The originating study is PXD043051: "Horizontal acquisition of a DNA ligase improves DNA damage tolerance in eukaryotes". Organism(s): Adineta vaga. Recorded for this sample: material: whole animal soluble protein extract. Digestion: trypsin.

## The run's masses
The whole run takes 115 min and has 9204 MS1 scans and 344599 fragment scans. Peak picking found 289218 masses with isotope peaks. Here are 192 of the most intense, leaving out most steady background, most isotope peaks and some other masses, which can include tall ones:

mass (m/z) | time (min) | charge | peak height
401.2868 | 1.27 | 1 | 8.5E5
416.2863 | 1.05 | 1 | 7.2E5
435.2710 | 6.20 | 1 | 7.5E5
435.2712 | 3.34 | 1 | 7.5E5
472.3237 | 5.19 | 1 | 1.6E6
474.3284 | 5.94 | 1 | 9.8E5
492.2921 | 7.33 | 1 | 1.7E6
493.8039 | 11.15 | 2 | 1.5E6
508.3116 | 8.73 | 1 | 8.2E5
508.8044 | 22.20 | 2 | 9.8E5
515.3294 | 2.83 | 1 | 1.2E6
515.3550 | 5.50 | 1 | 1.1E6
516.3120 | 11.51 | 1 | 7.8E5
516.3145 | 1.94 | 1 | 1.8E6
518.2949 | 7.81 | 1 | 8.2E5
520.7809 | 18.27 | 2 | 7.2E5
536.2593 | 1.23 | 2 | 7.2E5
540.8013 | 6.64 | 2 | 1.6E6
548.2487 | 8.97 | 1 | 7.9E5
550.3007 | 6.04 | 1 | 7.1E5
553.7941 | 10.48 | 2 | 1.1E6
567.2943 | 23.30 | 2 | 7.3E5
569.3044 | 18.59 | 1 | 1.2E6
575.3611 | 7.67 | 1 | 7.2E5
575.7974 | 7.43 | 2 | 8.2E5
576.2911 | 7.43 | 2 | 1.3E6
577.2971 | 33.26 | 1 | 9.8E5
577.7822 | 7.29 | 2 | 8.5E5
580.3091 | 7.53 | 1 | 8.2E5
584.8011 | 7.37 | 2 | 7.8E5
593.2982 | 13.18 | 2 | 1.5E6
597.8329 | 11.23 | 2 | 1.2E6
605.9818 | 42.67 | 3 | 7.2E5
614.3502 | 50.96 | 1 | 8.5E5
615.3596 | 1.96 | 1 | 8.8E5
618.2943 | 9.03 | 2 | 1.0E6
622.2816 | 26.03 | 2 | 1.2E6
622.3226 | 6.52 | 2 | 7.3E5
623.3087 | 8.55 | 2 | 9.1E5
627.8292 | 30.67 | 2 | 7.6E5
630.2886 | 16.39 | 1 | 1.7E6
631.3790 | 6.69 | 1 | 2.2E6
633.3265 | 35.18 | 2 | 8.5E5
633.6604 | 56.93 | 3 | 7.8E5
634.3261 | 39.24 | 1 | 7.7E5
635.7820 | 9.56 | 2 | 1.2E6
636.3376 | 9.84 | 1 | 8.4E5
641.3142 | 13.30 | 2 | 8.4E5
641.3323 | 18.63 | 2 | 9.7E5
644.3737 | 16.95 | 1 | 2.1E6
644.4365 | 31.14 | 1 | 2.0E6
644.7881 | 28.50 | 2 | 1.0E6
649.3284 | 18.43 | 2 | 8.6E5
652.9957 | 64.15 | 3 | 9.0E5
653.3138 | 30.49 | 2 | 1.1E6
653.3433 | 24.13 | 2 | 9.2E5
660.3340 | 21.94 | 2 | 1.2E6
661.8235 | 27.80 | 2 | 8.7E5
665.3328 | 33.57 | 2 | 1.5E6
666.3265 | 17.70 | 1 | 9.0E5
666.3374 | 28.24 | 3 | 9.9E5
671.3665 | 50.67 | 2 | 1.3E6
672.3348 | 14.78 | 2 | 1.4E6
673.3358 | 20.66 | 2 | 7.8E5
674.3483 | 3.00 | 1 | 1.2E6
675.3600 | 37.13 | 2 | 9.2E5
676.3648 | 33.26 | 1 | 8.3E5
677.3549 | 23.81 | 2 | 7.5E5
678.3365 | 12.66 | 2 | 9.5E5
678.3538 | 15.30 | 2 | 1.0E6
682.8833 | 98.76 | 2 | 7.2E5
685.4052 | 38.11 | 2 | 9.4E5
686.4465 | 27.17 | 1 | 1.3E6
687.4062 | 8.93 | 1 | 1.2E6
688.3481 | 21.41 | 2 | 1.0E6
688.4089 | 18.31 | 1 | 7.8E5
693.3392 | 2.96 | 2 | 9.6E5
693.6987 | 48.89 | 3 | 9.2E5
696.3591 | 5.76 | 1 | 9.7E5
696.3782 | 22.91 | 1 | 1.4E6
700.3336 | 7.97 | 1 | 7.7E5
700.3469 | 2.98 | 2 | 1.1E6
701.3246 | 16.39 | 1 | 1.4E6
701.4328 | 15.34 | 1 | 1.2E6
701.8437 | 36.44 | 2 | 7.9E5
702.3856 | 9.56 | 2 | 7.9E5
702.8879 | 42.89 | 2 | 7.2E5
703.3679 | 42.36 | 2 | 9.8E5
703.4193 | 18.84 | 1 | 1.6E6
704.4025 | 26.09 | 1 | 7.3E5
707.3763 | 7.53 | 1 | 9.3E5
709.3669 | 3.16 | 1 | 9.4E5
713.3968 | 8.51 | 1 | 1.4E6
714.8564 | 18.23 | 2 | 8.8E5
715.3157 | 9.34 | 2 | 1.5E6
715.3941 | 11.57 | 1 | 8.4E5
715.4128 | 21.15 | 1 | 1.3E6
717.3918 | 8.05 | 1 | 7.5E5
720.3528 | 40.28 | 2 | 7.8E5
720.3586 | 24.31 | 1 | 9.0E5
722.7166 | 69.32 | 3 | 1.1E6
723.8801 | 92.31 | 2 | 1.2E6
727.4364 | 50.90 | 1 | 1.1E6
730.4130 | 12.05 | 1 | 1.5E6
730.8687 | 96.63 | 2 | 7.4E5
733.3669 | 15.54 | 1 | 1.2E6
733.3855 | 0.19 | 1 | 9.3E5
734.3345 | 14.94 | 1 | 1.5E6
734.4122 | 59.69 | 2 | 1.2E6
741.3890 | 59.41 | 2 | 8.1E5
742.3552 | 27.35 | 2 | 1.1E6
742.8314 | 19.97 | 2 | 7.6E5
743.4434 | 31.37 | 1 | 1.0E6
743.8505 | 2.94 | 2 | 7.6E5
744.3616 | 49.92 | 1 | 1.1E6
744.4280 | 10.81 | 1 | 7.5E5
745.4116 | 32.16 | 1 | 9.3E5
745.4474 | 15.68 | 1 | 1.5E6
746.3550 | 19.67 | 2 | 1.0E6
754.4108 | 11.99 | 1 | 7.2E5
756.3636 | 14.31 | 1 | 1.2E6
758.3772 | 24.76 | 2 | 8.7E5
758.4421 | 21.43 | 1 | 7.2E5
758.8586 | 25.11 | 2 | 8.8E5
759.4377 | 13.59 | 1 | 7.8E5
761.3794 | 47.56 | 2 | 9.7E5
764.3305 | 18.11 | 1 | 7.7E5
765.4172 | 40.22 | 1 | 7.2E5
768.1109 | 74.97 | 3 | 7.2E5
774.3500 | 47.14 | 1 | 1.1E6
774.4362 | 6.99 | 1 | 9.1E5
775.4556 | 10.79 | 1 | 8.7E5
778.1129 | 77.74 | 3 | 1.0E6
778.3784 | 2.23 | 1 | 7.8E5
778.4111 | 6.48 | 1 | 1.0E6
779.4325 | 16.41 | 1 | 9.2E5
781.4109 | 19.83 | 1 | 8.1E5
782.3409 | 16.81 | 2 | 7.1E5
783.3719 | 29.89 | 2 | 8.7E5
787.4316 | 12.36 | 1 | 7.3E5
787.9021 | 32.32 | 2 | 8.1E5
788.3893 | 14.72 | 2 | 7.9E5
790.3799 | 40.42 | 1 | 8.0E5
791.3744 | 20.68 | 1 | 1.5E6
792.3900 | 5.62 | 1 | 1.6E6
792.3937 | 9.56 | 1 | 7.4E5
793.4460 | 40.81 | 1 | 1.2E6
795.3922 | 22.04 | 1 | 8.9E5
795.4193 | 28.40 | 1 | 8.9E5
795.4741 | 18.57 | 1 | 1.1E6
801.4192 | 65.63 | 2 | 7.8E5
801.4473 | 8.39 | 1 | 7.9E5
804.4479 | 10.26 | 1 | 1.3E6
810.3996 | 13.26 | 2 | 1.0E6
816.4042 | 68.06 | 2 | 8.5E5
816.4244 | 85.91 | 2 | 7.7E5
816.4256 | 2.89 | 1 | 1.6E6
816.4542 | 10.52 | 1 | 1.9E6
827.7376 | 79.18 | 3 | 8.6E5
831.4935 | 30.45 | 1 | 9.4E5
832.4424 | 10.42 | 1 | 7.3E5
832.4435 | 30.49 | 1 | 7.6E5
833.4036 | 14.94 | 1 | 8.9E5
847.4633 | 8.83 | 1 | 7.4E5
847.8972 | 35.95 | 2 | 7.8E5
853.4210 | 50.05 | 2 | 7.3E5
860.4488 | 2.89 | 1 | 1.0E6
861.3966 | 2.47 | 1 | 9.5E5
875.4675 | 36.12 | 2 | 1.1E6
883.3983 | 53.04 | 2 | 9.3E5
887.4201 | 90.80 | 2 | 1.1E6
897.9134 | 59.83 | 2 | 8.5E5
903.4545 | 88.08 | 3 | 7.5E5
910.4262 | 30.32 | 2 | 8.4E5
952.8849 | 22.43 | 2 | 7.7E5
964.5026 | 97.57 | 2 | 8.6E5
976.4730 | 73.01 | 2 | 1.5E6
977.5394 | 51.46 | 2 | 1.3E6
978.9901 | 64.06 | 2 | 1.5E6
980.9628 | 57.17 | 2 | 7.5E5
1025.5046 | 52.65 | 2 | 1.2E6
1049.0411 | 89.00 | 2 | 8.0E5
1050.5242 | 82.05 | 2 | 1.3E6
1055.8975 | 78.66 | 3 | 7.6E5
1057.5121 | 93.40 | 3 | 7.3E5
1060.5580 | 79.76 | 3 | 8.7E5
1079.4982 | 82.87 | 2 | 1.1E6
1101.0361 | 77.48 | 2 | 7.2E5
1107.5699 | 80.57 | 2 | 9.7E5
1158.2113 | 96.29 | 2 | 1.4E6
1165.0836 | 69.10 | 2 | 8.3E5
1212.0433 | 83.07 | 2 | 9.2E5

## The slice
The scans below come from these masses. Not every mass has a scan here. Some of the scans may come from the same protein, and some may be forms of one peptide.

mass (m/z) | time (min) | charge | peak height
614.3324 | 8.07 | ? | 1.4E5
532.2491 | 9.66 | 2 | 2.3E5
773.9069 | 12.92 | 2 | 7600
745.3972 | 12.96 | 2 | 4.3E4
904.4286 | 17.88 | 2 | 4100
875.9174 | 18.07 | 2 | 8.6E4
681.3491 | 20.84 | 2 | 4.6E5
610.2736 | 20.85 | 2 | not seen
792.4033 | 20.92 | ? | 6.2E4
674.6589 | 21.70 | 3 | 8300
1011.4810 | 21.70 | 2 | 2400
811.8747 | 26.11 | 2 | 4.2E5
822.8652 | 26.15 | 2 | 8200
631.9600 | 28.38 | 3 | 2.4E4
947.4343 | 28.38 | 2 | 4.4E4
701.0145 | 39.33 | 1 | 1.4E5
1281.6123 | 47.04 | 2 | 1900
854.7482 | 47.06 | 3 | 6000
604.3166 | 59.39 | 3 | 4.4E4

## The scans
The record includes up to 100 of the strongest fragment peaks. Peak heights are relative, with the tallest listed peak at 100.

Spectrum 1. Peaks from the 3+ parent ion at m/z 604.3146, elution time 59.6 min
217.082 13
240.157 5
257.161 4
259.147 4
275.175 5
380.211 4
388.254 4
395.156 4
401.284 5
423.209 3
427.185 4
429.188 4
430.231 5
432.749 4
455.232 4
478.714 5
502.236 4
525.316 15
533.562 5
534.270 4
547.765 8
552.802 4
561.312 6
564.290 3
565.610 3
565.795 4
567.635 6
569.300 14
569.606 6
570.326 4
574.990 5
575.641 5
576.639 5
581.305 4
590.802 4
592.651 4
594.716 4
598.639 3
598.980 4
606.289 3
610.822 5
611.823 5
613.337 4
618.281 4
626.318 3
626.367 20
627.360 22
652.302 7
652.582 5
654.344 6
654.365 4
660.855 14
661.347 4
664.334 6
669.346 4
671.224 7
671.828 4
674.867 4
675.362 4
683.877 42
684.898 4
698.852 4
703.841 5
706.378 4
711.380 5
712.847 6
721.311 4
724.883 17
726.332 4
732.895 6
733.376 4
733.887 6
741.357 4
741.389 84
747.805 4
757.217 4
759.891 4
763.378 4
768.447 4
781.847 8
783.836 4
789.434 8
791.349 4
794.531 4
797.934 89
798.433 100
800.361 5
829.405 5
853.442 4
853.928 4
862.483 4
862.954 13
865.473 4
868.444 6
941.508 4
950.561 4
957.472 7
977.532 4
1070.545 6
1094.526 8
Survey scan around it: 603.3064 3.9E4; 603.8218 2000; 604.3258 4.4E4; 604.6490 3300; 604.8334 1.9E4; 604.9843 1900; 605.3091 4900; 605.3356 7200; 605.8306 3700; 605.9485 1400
Peaks accounted for:
217.082	b2
257.161	y2-H2O
275.175	y2
388.254	y3
427.185	b4-H2O
525.316	y4
561.312	y9-NH3++
598.639	prec-NH3+++
626.367	y10++
654.365	y5
674.867	y11-H2O++
675.362	y11-NH3++
683.877	y11++
703.841	b12-NH3++
741.389	y12++
759.891	b13-H2O++
797.934	y13++
798.433	y13++ isotope
829.405	b7
853.442	y14-H2O++
853.928	y14-NH3++
ID: SELDDLRSQIEHIQK
Match confidence: firm, 99%
Source protein: Myosin heavy chain (EDS130_LOCUS32064, A0A815FLX4, Adineta ricciae)

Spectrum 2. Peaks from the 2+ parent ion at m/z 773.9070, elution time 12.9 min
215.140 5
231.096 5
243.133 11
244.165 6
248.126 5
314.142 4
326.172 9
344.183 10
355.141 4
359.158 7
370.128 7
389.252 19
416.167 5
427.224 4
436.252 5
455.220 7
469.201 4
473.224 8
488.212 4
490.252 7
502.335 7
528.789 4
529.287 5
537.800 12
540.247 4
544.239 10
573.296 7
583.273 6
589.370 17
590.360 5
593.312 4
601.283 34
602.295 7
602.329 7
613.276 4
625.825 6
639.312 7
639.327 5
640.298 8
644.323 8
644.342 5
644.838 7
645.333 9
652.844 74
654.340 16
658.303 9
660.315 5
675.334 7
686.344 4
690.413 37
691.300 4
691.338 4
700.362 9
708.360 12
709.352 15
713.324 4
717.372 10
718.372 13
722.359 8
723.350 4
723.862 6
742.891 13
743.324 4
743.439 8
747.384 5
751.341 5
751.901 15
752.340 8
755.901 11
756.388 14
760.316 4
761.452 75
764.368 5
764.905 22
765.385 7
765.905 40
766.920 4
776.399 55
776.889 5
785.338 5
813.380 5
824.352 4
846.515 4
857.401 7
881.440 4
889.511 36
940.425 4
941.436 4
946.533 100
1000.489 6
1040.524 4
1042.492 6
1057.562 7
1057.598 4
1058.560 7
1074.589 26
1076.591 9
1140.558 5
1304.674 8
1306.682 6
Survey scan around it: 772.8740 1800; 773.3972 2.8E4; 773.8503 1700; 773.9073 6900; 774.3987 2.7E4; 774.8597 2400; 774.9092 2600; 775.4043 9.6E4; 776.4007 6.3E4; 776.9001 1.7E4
Peaks accounted for:
215.140	a2
231.096	internal ET
243.133	b2
326.172	b3-H2O
344.183	b3
359.158	internal TEQ
389.252	y3
436.252	y8-H2O++
455.220	b4-H2O
473.224	b4
502.335	y4
528.789	y10-H2O++
529.287	y10-NH3++
537.800	y10++
583.273	b5-H2O
589.370	y5
593.312	y11-H2O++
601.283	b5
640.298	b6-H2O
644.323	y12-NH3++
652.844	y12++
658.303	b6
690.413	y6
708.360	y13-H2O++
717.372	y13++
743.439	y7-H2O
761.452	y7
764.905	prec-H2O++
765.385	prec-NH3++
857.401	b8
889.511	y8
946.533	y9
1057.562	y10-NH3
1058.560	y10-NH3 isotope
1074.589	y10
1140.558	b11-H2O
1304.674	y12
ID: LETEQGQATSLGK[Carbamidomethyl]K
Match confidence: fair, 70%
Source protein: Myosin heavy chain (EDS130_LOCUS32064, A0A815FLX4, Adineta ricciae), if the peptide is right

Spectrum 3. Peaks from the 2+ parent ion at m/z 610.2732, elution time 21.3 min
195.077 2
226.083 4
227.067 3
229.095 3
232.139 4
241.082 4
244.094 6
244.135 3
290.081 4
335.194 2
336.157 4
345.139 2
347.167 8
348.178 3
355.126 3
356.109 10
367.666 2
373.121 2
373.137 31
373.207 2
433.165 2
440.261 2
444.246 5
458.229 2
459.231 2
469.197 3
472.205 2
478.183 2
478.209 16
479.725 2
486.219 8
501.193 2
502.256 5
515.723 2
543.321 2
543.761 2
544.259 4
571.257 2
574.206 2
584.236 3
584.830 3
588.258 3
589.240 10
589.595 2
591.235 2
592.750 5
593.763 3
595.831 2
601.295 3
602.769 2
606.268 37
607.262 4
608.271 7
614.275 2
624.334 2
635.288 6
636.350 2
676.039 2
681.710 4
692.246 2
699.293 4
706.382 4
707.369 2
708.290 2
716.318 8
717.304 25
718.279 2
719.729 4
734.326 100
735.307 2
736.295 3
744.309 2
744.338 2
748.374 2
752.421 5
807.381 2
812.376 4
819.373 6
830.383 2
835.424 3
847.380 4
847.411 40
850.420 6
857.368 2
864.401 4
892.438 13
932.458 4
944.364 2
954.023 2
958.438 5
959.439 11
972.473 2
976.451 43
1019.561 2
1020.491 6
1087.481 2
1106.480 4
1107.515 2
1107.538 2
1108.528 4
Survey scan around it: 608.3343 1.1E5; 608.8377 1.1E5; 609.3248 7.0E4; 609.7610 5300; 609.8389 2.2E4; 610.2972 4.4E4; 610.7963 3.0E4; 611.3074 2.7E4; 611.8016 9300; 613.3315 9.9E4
Peaks accounted for:
226.083	b2-H2O
227.067	b2-NH3
232.139	y2
244.094	b2
345.139	a3
347.167	y3
355.126	b3-H2O
356.109	b3-NH3
367.666	y6++
373.137	b3
469.197	b4-NH3
478.209	y4
479.725	y8-H2O++
486.219	b4
543.761	y9-H2O++
589.240	y5-NH3
606.268	y5
614.275	b5
717.304	y6-NH3
734.326	y6
830.383	y7-NH3
847.411	y7
958.438	y8-H2O
959.439	y8-NH3
976.451	y8
1087.481	y9-NH3
ID: DQEIQQMN[Deamidated]GR
Match confidence: firm, 99%
Source protein: Myosin heavy chain (EDS130_LOCUS32064, A0A815FLX4, Adineta ricciae)

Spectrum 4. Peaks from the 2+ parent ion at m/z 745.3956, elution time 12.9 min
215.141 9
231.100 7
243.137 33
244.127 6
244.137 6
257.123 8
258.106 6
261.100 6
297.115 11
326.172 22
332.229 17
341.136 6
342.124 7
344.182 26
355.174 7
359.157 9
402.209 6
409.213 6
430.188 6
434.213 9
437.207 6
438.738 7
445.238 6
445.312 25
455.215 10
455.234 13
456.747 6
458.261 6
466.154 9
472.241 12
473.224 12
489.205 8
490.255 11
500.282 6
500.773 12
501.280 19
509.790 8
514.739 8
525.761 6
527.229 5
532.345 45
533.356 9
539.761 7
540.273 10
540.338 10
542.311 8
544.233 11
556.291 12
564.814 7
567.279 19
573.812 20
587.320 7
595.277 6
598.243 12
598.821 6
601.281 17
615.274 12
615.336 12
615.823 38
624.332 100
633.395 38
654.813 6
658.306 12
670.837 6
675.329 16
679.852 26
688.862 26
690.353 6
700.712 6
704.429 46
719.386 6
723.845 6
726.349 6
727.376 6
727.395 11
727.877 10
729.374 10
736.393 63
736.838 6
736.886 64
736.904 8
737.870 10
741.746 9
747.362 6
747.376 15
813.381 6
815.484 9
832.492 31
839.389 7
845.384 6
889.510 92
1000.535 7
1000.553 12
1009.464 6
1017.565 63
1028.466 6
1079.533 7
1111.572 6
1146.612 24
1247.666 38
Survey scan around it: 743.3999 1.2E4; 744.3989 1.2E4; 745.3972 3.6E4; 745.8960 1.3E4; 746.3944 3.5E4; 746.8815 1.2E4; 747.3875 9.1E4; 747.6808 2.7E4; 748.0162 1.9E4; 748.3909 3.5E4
Peaks accounted for:
215.141	a2
231.100	internal ET
243.137	b2
257.123	internal GQA
258.106	internal EQ
326.172	b3-H2O
332.229	y3
344.182	b3
359.157	internal TEQ
445.312	y4
455.215	b4-H2O
473.224	b4
500.282	y10-H2O++
500.773	y10-NH3++
532.345	y5
573.812	y11++
601.281	b5
615.336	y12-H2O++
615.823	y12-NH3++
624.332	y12++
633.395	y6
658.306	b6
679.852	y13-H2O++
688.862	y13++
704.429	y7
736.393	prec-H2O++
736.886	prec-NH3++
832.492	y8
839.389	b8-H2O
889.510	y9
1000.535	y10-NH3
1017.565	y10
1028.466	b10-NH3
1146.612	y11
1247.666	y12
ID: LETEQGQATSLGKK
Match confidence: firm, 99%
Source protein: Myosin heavy chain (EDS130_LOCUS32064, A0A815FLX4, Adineta ricciae)

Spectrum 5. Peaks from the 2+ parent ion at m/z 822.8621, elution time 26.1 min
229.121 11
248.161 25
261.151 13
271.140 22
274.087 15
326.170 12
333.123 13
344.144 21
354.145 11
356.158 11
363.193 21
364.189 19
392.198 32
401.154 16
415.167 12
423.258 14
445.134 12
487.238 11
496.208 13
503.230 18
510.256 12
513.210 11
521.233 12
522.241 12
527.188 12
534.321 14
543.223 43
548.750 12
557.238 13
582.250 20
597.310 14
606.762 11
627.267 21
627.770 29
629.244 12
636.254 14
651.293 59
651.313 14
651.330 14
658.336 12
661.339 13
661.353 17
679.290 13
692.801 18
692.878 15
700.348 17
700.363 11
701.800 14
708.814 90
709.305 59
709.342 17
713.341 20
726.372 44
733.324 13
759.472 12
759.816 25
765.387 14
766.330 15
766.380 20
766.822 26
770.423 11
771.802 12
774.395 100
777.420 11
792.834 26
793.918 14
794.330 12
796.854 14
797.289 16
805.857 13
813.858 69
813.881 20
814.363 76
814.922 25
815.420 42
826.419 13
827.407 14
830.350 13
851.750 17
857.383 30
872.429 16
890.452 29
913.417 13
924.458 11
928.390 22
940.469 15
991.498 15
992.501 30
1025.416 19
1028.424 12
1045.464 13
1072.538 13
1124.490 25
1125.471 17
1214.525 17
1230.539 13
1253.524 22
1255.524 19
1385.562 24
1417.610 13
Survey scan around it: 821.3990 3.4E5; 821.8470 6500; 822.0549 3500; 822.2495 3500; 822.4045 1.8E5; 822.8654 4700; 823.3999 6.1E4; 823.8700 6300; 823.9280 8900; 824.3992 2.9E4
Peaks accounted for: no ion series assigned
ID: unknown

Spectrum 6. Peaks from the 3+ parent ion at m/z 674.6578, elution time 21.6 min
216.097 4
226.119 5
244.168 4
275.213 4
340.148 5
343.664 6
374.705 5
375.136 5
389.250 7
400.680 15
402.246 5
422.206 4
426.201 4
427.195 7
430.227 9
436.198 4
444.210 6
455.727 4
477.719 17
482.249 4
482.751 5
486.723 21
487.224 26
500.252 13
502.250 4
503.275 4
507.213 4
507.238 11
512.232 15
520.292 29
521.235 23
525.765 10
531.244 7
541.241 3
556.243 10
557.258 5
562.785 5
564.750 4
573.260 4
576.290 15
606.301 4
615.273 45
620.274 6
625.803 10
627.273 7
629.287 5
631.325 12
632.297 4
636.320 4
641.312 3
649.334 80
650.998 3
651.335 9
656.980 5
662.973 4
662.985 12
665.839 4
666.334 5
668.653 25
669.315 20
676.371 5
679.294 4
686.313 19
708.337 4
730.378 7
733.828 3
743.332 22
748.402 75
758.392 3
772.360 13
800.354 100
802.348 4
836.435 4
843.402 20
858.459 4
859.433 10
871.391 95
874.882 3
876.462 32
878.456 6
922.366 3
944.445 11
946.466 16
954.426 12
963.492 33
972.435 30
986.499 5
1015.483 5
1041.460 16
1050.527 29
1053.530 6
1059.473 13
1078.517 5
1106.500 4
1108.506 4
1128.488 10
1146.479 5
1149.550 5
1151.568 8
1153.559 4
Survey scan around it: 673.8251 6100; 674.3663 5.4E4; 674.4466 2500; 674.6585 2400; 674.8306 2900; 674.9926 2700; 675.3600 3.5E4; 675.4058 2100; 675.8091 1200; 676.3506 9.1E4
Peaks accounted for:
216.097	internal SQ
374.705	y6++
375.136	internal EMN
389.250	y3
400.680	b8++
427.195	b9-H2O++
436.198	b9++
444.210	internal SQVE
477.719	b10-H2O++
482.249	y8++
486.723	b10++
520.292	y4
521.235	b11-H2O++
525.765	y9++
564.750	b12-H2O++
576.290	y10++
615.273	b5
631.325	y5-H2O
649.334	y5
668.653	prec-H2O+++
686.313	b6
743.332	b7
748.402	y6
772.360	a8
800.354	b8
859.433	y7-NH3
871.391	b9
876.462	y7
944.445	a10
946.466	y8-NH3
954.426	b10-H2O
963.492	y8
972.435	b10
1041.460	b11-H2O
1050.527	y9
1059.473	b11
1128.488	b12-H2O
1151.568	y10
ID: DRLDDAGGATSSQVEMNKK
Match confidence: firm, 99%
Source protein: Myosin heavy chain (EDS130_LOCUS32064, A0A815FLX4, Adineta ricciae)

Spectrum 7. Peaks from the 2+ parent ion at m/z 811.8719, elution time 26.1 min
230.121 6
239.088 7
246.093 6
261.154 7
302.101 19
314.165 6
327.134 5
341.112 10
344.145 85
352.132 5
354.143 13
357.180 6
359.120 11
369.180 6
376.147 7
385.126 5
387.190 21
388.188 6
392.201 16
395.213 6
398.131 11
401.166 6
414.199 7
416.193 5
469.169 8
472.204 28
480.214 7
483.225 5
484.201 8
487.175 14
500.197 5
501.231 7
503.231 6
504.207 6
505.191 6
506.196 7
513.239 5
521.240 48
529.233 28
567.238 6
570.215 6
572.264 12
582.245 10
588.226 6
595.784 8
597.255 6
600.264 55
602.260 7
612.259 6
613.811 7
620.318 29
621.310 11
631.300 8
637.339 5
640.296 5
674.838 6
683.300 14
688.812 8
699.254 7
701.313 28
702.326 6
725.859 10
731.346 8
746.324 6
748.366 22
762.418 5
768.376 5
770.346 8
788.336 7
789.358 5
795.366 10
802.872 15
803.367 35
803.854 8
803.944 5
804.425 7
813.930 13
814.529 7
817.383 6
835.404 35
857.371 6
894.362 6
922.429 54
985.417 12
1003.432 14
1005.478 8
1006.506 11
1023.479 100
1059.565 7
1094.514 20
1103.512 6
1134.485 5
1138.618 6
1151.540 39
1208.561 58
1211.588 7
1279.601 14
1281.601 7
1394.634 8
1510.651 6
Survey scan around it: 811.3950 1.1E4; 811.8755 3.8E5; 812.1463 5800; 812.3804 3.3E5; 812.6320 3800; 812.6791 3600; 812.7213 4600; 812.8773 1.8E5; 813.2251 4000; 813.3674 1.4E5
Peaks accounted for:
246.093	internal MN
261.154	y2
302.101	internal DDA
344.145	b3
357.180	internal QVE
359.120	internal DDAG
392.201	y3
472.204	b5
501.231	a6
503.231	y4-H2O
504.207	y4-NH3
521.240	y4
529.233	b6
572.264	a7
582.245	b7-H2O
595.784	y12-H2O++
600.264	b7
620.318	y5
631.300	y13-H2O++
640.296	y13++
683.300	b8-H2O
688.812	y14-H2O++
701.313	b8
731.346	y6-NH3
746.324	y15-H2O++
748.366	y6
770.346	b9-H2O
788.336	b9
802.872	prec-H2O++
803.367	prec-NH3++
817.383	y7-H2O
835.404	y7
857.371	b10-H2O
922.429	y8
985.417	b11-H2O
1003.432	b11
1005.478	y9-H2O
1023.479	y9
1094.514	y10
1151.540	y11
1208.561	y12
1279.601	y13
1394.634	y14
ID: LDDAGGATSSQVEMNK
Match confidence: firm, 99%
Source protein: Myosin heavy chain (EDS130_LOCUS32064, A0A815FLX4, Adineta ricciae)

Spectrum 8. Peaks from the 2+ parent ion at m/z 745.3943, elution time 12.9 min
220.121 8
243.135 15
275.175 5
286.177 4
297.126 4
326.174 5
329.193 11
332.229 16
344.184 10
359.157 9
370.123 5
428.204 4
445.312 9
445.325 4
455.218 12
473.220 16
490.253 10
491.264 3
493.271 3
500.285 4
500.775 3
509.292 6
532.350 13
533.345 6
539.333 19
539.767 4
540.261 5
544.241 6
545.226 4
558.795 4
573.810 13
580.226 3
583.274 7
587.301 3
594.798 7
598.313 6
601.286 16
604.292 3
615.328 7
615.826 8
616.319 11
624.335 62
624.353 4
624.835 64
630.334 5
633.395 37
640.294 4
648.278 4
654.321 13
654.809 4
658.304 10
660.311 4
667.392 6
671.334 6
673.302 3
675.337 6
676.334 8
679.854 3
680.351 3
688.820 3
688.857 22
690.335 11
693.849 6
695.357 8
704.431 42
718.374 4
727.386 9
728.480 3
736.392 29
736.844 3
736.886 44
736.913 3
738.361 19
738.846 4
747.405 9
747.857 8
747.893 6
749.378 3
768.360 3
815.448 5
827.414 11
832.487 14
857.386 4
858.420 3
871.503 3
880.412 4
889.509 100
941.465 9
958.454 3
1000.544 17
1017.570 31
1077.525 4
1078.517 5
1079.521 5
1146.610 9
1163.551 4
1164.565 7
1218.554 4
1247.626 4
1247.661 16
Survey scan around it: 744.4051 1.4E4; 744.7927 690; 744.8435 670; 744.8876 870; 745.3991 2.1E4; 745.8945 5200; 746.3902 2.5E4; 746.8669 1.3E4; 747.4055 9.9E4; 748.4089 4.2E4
The same precursor as scan 4 and at about the same time. Recurring here: scan 4's y8, y9, y10, y11, y11++, y12, y12++ and y13++.
Peaks accounted for:
243.135	b2
326.174	b3-H2O
332.229	y3
344.184	b3
359.157	internal TEQ
445.312	y4
455.218	b4-H2O
473.220	b4
500.285	y10-H2O++
500.775	y10-NH3++
509.292	y10++
532.350	y5
573.810	y11++
583.274	b5-H2O
601.286	b5
615.328	y12-H2O++
615.826	y12-NH3++
624.335	y12++
624.835	y12++ isotope
633.395	y6
640.294	b6-H2O
658.304	b6
679.854	y13-H2O++
680.351	y13-NH3++
688.857	y13++
704.431	y7
736.392	prec-H2O++
736.886	prec-NH3++
768.360	b7-H2O
815.448	y8-NH3
832.487	y8
857.386	b8
871.503	y9-H2O
889.509	y9
958.454	b9
1000.544	y10-NH3
1017.570	y10
1146.610	y11
1247.661	y12
ID: LETEQGQATSLGKK
Match confidence: firm, 99%
Source protein: Myosin heavy chain (EDS130_LOCUS32064, A0A815FLX4, Adineta ricciae)
Further peaks fit a co-eluting peptide: IATQHNC[Carbamidomethyl]QPIPGR/2 at m/z 746.38, with b3 286.177, y3 329.193, y5 539.333, y6 667.392, y8 941.465, y9 1078.517

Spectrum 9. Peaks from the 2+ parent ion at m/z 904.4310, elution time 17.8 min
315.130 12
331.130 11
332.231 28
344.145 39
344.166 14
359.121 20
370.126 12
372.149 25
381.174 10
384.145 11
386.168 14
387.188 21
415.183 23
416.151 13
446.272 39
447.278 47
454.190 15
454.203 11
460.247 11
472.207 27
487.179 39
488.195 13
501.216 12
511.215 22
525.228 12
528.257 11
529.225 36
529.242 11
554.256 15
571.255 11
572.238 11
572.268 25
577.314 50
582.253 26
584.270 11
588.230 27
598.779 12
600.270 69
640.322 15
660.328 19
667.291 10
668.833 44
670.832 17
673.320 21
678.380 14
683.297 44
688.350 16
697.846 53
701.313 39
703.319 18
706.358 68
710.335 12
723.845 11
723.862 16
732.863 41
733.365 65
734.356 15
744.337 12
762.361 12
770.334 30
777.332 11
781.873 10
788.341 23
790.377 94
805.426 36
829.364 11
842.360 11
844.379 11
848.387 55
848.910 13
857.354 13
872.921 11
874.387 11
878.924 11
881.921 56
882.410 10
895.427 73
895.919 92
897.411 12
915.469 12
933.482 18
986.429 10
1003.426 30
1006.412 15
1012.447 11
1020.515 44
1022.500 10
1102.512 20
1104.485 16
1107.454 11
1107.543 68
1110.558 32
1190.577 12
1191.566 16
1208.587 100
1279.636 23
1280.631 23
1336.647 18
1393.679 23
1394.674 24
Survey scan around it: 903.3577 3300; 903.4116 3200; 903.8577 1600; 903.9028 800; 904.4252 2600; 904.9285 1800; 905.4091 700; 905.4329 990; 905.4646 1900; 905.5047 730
Compared with scan 7, this peptide measures about 185.12 Da heavier. Shared peaks include that scan's b3, b5, b6, b7, b8, b9 and b11. Shifted by that mass: scan 7's y2 to 446.272 (y3 here), y3 to 577.314 (y4 here), y4 to 706.358 (y5 here), y5 to 805.426 (y6 here), y6 to 933.482 (y7 here).
Peaks accounted for:
332.231	y2
344.145	b3
359.121	internal DDAG
387.188	a4
415.183	b4
446.272	y3
454.190	b5-H2O
472.207	b5
511.215	b6-H2O
529.225	b6
572.268	a7
577.314	y4
582.253	b7-H2O
600.270	b7
640.322	y11++
660.328	y12-NH3++
668.833	y12++
673.320	a8
683.297	b8-H2O
688.350	y5-H2O
701.313	b8
706.358	y5
723.862	y14-H2O++
732.863	y14++
733.365	y14++ isotope
770.334	b9-H2O
781.873	y15-NH3++
788.341	b9
790.377	y15++
805.426	y6
857.354	b10-H2O
895.427	prec-H2O++
895.919	prec-NH3++
915.469	y7-H2O
933.482	y7
1003.426	b11
1020.515	y8
1102.512	b12
1107.543	y9
1190.577	y10-H2O
1191.566	y10-NH3
1208.587	y10
1279.636	y11
1280.631	y11 isotope
1336.647	y12
1393.679	y13
1394.674	y13 isotope
ID: LDDAGGATSSQVEMNK[Carbamidomethyl]K
Match confidence: fair, 70%
Lower-ranked matches: LDDAGGATSSQVEMNKK[Carbamidomethyl] (speculative, 5%)
Source protein: Myosin heavy chain (EDS130_LOCUS32064, A0A815FLX4, Adineta ricciae), if the peptide is right

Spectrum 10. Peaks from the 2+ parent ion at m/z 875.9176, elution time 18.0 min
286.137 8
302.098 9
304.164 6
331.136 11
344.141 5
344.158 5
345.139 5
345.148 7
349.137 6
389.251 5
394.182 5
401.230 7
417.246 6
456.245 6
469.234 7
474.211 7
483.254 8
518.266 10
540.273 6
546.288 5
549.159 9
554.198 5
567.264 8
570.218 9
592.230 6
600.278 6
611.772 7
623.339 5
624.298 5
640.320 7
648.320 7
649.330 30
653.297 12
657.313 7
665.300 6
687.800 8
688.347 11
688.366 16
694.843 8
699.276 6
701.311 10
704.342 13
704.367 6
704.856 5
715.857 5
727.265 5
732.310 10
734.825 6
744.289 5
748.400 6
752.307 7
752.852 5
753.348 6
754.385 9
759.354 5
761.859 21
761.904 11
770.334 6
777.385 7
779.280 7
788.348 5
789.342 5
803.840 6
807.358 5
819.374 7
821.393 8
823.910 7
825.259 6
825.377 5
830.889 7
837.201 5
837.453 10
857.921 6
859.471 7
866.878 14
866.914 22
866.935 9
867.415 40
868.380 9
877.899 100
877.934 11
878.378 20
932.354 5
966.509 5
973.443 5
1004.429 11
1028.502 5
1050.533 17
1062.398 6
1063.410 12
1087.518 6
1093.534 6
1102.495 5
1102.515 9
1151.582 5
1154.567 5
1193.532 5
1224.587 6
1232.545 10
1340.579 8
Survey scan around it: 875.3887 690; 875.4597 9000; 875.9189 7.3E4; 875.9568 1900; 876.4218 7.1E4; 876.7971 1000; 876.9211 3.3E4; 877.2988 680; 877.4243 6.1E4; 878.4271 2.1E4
Compared with scan 7, this peptide measures about 128.09 Da heavier. Shared peaks include scan 7's b3, b8 and b9. Shifted by that mass: that scan's y2 to 389.251 (y3 here), y4 to 649.330 (y5 here), y5 to 748.400 (y6 here), y8 to 1050.533 (y9 here), y9 to 1151.582 (y10 here).
Peaks accounted for:
302.098	internal DDA
344.141	b3
389.251	y3
640.320	y12++
649.330	y5
701.311	b8
704.342	y14++
748.400	y6
752.852	y15-H2O++
753.348	y15-NH3++
761.859	y15++
770.334	b9-H2O
788.348	b9
819.374	y16++
866.914	prec-H2O++
867.415	prec-NH3++
1050.533	y9
1102.495	b12
1151.582	y10
ID: LDDAGGATSSQVEMNKK
Match confidence: firm, 99%
Source protein: Myosin heavy chain (EDS130_LOCUS32064, A0A815FLX4, Adineta ricciae)

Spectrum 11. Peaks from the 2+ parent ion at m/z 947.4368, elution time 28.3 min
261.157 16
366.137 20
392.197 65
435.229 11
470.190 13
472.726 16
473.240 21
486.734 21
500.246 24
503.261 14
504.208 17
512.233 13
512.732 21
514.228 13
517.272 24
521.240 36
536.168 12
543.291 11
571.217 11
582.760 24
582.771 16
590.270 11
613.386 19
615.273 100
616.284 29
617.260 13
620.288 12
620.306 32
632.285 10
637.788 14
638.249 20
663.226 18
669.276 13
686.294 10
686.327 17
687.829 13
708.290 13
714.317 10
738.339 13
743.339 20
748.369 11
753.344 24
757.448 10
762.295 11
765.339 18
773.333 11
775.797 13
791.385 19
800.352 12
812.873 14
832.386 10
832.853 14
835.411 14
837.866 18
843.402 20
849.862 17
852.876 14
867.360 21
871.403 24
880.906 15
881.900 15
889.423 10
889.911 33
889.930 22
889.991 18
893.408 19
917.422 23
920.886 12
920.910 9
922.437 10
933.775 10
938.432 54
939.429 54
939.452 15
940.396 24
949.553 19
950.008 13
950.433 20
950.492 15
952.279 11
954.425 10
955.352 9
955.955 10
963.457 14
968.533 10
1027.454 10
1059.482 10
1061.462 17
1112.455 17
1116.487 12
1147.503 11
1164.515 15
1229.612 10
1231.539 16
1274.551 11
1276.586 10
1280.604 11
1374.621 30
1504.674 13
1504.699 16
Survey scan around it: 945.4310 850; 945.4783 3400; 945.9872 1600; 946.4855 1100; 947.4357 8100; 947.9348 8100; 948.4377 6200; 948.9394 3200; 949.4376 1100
Against scan 6, the neutral mass is about 128.09 Da lighter. Shared peaks include that scan's b5, b7, b8, b9 and b11. Moved by the same mass: that scan's y3 to 261.157 (y2 here), y4 to 392.197 (y3 here), y5 to 521.240 (y4 here), y6 to 620.306 (y5 here), y7 to 748.369 (y6 here).
Peaks accounted for:
261.157	y2
392.197	y3
500.246	b4
504.208	y4-NH3
512.233	y9++
521.240	y4
615.273	b5
620.306	y5
637.788	b13++
669.276	b6-NH3
743.339	b7
748.369	y6
800.352	b8
835.411	y7
843.402	a9
871.403	b9
880.906	y17-H2O++
889.930	y17++
922.437	y8
938.432	prec-H2O++
954.425	b10-H2O
1059.482	b11
1274.551	b13
ID: DRLDDAGGATSSQVEMNK
Match confidence: firm, 99%
Source protein: Myosin heavy chain (EDS130_LOCUS32064, A0A815FLX4, Adineta ricciae)

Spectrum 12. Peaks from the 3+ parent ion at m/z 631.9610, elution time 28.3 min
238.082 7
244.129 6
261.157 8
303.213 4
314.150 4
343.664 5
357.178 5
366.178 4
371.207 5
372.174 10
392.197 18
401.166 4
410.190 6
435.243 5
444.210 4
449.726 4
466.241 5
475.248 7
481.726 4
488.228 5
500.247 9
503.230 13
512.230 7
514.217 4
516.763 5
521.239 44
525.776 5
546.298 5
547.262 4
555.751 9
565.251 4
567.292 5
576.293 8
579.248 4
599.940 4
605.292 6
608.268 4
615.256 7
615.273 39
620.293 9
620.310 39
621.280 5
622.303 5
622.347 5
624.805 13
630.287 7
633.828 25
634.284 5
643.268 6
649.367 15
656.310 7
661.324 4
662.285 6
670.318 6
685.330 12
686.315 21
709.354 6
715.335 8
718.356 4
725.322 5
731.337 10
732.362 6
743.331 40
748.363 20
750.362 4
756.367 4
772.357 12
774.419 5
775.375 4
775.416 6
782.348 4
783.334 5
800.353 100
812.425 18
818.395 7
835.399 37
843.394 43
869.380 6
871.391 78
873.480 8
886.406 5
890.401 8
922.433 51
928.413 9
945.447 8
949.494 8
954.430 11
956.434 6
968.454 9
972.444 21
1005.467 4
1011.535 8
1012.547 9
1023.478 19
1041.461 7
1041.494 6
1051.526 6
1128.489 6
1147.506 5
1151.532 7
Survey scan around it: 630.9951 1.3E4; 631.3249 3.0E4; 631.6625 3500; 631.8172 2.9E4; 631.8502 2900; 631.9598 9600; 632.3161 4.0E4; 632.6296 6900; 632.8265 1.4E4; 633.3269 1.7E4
Same neutral mass as scan 11, at another charge and at about the same time. The peaks in common include scan 11's b9, y2, y3, y4, y5, y6, y7 and y8.
Peaks accounted for:
244.129	y2-NH3
261.157	y2
343.664	b6++
357.178	internal QVE
366.178	y6-NH3++
372.174	b7++
392.197	y3
444.210	internal SQVE
500.247	b4
503.230	y4-H2O
521.239	y4
565.251	b12-NH3++
615.273	b5
620.310	y5
686.315	b6
715.335	a7
725.322	b7-H2O
731.337	y6-NH3
743.331	b7
748.363	y6
772.357	a8
782.348	b8-H2O
783.334	b8-NH3
800.353	b8
835.399	y7
843.394	a9
871.391	b9
922.433	y8
954.430	b10-H2O
972.444	b10
1005.467	y9-H2O
1023.478	y9
1041.461	b11-H2O
1128.489	b12-H2O
1151.532	y11
ID: DRLDDAGGATSSQVEMNK
Match confidence: firm, 99%
Source protein: Myosin heavy chain (EDS130_LOCUS32064, A0A815FLX4, Adineta ricciae)

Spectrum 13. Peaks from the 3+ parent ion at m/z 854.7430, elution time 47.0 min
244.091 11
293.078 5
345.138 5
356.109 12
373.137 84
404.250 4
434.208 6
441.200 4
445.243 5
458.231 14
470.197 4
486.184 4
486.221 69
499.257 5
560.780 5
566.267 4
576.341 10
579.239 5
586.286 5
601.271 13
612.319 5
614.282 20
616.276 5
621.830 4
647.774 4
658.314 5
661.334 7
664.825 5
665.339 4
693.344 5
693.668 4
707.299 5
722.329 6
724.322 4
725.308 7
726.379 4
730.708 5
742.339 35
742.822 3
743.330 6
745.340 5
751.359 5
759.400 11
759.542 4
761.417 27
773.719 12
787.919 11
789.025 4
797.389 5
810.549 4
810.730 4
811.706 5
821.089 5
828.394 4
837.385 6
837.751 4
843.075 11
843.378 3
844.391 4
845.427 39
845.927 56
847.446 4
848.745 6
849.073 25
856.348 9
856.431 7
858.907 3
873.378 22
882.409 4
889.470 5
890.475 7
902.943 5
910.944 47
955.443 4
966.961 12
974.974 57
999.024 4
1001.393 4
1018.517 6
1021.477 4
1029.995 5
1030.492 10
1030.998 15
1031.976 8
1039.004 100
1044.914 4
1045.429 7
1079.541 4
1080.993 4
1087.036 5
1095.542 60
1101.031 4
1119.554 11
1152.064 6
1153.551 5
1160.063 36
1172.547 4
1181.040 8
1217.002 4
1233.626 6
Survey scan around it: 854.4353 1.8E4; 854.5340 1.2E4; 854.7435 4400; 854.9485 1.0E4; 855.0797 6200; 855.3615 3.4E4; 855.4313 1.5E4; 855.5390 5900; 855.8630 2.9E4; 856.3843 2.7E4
Compared with scan 3, the neutral mass is about 1342.68 Da heavier. The peaks in common include that scan's b2, b3, b4 and b5. Moved by the same mass, divided by the ion's charge: that scan's y6++ to 1039.004 (y19++ here).
Peaks accounted for:
244.091	b2
345.138	a3
356.109	b3-NH3
373.137	b3
404.250	y4
445.243	y9++
486.221	b4
576.341	y6
586.286	a5
601.271	b10++
614.282	b5
722.329	b12++
724.322	b6-H2O
725.308	b6-NH3
742.339	b6
759.400	y14++
761.417	y8
773.719	y21+++
787.919	y15++
837.385	b14++
845.427	y16++
845.927	y16++ isotope
848.745	prec-H2O+++
849.073	prec-NH3+++
856.348	b7-NH3
873.378	b7
889.470	y9
910.944	y17++
974.974	y18++
1018.517	y10
1029.995	y19-H2O++
1030.492	y19-NH3++
1030.998	y19-NH3++ isotope
1039.004	y19++
1045.429	b9
1087.036	y20-NH3++
1095.542	y20++
1119.554	y11
1160.063	y21++
ID: DQEIQQMN[Deamidated]GRLETEQGQATSLGK
Match confidence: firm, 98%
Source protein: Myosin heavy chain (EDS130_LOCUS32064, A0A815FLX4, Adineta ricciae)

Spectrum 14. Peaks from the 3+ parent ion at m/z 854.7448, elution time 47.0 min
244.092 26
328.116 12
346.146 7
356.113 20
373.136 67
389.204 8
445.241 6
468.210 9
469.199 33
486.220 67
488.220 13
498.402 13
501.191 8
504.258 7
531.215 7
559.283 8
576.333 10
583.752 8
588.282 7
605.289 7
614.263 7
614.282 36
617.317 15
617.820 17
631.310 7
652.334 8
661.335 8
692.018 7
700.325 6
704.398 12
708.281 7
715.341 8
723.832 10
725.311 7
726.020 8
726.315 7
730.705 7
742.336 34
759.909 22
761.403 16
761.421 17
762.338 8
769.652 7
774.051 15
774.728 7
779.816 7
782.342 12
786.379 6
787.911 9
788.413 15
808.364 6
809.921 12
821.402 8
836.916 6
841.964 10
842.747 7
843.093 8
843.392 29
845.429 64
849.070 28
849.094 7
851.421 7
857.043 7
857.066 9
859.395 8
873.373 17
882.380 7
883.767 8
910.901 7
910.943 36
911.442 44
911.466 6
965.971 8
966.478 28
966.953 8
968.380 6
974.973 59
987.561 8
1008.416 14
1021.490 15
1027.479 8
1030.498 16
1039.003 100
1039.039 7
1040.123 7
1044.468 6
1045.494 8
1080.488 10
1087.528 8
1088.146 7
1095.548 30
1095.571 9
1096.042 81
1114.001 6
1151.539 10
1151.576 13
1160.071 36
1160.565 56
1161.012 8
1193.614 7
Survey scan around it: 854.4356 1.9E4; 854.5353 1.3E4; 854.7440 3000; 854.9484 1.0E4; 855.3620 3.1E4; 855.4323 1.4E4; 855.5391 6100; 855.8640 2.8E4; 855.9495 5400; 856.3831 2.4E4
The same precursor as scan 13 and at about the same time. Recurring here: scan 13's y9++, y15++, y16++, y17++, y18++, y19++, y20++ and y21++.
Peaks accounted for:
244.092	b2
356.113	b3-NH3
373.136	b3
445.241	y9++
468.210	b4-H2O
469.199	b4-NH3
486.220	b4
576.333	y6
614.282	b5
704.398	y7
725.311	b6-NH3
742.336	b6
761.421	y8
787.911	y15++
788.413	y15++ isotope
836.916	y16-NH3++
845.429	y16++
849.070	prec-NH3+++
873.373	b7
910.943	y17++
911.442	y17++ isotope
965.971	y18-H2O++
974.973	y18++
1030.498	y19-NH3++
1039.003	y19++
1095.548	y20++
1151.539	y21-NH3++
1160.071	y21++
1160.565	y21++ isotope
ID: DQEIQQMN[Deamidated]GRLETEQGQATSLGK
Match confidence: good, 85%
Source protein: Myosin heavy chain (EDS130_LOCUS32064, A0A815FLX4, Adineta ricciae)

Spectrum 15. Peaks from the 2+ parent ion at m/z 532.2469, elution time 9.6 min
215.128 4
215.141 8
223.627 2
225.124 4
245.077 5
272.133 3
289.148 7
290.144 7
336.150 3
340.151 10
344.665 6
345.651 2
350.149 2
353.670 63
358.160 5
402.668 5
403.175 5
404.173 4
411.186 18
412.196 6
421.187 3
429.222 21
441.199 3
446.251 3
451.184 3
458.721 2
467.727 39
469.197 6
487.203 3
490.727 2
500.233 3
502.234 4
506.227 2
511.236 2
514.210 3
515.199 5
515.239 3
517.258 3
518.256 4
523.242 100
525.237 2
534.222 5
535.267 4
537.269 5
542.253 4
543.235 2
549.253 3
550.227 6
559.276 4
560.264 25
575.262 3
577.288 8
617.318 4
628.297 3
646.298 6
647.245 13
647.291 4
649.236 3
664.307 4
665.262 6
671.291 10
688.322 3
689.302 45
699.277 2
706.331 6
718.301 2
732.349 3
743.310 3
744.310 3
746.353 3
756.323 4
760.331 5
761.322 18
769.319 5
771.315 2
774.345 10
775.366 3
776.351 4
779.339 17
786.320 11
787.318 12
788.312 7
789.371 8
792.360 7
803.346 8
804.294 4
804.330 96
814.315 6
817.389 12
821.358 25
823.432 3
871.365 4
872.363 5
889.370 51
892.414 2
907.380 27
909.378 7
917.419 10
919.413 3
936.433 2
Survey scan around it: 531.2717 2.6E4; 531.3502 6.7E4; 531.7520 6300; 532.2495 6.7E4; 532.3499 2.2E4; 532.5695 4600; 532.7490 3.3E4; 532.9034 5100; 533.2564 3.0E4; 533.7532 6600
Peaks accounted for:
215.141	a2
225.124	b2-H2O
245.077	internal DE
272.133	y2-H2O
289.148	y4++
290.144	y2
340.151	b3-H2O
344.665	y5-H2O++
353.670	y5++
358.160	b3
402.668	y6-NH3++
403.175	internal MRD
411.186	y6++
429.222	y3-NH3
446.251	y3
458.721	y7-H2O++
467.727	y7++
469.197	b4-H2O
487.203	b4
523.242	prec-H2O++
559.276	y4-H2O
560.264	y4-NH3
577.288	y4
688.322	y5-H2O
689.302	y5-NH3
706.331	y5
746.353	a6
756.323	b6-H2O
774.345	b6
803.346	y6-H2O
804.330	y6-NH3
821.358	y6
871.365	b7-H2O
889.370	b7
917.419	y7-NH3
ID: EIDEMRDR
Match confidence: firm, 99%
Source protein: Myosin heavy chain (EDS130_LOCUS32064, A0A815FLX4, Adineta ricciae)

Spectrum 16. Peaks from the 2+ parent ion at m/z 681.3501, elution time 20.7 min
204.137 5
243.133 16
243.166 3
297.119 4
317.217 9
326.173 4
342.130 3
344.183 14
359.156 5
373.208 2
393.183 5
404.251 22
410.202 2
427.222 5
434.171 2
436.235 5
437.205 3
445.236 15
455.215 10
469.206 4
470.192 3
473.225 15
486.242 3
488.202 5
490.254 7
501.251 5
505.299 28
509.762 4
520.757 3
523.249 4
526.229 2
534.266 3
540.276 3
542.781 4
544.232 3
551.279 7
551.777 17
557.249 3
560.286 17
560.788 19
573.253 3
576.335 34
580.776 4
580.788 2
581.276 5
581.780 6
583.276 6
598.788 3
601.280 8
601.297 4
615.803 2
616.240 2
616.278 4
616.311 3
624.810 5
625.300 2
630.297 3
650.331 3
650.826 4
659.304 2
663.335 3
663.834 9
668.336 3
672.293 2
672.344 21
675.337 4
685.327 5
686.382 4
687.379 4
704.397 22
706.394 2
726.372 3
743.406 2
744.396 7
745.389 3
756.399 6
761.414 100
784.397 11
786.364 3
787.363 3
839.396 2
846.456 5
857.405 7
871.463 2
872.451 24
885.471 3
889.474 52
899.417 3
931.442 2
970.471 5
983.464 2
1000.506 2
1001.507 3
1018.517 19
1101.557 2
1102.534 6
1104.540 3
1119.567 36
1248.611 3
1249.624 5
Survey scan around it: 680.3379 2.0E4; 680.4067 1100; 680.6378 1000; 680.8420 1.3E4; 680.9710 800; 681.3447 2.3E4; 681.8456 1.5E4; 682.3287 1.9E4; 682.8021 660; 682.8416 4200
Compared with scan 8, this peptide measures about 128.09 Da lighter. Recurring here: that scan's b2, b3, b4, b5 and b8. Moved by the same mass: that scan's y3 to 204.137 (y2 here), y4 to 317.217 (y3 here), y5 to 404.251 (y4 here), y6 to 505.299 (y5 here), y7 to 576.335 (y6 here).
Peaks accounted for:
204.137	y2
243.133	b2
317.217	y3
326.173	b3-H2O
344.183	b3
359.156	internal TEQ
373.208	internal ATSL
404.251	y4
436.235	y9-H2O++
445.236	y9++
455.215	b4-H2O
473.225	b4
488.202	internal ETEQ
501.251	y10-NH3++
505.299	y5
509.762	y10++
551.279	y11-H2O++
551.777	y11-NH3++
560.286	y11++
560.788	y11++ isotope
576.335	y6
583.276	b5-H2O
601.280	b5
615.803	y12-H2O++
624.810	y12++
672.344	prec-H2O++
686.382	y7-H2O
704.397	y7
743.406	y8-H2O
744.396	y8-NH3
761.414	y8
786.364	b7
839.396	b8-H2O
857.405	b8
871.463	y9-H2O
872.451	y9-NH3
889.474	y9
1000.506	y10-H2O
1018.517	y10
1101.557	y11-H2O
1102.534	y11-NH3
1119.567	y11
1248.611	y12
ID: LETEQGQATSLGK
Match confidence: firm, 99%
Source protein: Myosin heavy chain (EDS130_LOCUS32064, A0A815FLX4, Adineta ricciae)

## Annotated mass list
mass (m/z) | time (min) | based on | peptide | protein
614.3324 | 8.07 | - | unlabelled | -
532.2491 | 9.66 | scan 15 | EIDEMRDR | Myosin heavy chain (A0A815FLX4)
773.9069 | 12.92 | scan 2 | LETEQGQATSLGK[Carbamidomethyl]K (uncertain) | Myosin heavy chain (A0A815FLX4), if the peptide is right
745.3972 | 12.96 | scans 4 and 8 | LETEQGQATSLGKK | Myosin heavy chain (A0A815FLX4)
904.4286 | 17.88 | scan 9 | LDDAGGATSSQVEMNK[Carbamidomethyl]K (uncertain) | Myosin heavy chain (A0A815FLX4), if the peptide is right
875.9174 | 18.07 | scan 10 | LDDAGGATSSQVEMNKK | Myosin heavy chain (A0A815FLX4)
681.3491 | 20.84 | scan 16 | LETEQGQATSLGK | Myosin heavy chain (A0A815FLX4)
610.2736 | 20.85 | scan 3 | DQEIQQMN[Deamidated]GR | Myosin heavy chain (A0A815FLX4)
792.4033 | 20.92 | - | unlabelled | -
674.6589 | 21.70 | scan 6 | DRLDDAGGATSSQVEMNKK | Myosin heavy chain (A0A815FLX4)
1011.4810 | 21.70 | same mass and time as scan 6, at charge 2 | DRLDDAGGATSSQVEMNKK | Myosin heavy chain (A0A815FLX4)
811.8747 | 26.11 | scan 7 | LDDAGGATSSQVEMNK | Myosin heavy chain (A0A815FLX4)
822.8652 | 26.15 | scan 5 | unlabelled | -
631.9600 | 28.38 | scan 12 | DRLDDAGGATSSQVEMNK | Myosin heavy chain (A0A815FLX4)
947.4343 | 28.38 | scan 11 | DRLDDAGGATSSQVEMNK | Myosin heavy chain (A0A815FLX4)
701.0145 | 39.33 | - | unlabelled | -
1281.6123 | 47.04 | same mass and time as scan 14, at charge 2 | DQEIQQMN[Deamidated]GRLETEQGQATSLGK | Myosin heavy chain (A0A815FLX4)
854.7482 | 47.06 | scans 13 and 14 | DQEIQQMN[Deamidated]GRLETEQGQATSLGK | Myosin heavy chain (A0A815FLX4)
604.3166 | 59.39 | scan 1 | SELDDLRSQIEHIQK | Myosin heavy chain (A0A815FLX4)

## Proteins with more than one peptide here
- Scans 1, 3, 4, 6, 7, 8, 10, 11, 12, 13, 14, 15 and 16: 10 peptides of Myosin heavy chain (EDS130_LOCUS32064, A0A815FLX4, Adineta ricciae). These scans cover residues 1083-1106, 1141-1165 and 1225-1239 of its 1957 residues. Scans 2 and 9 may belong here too.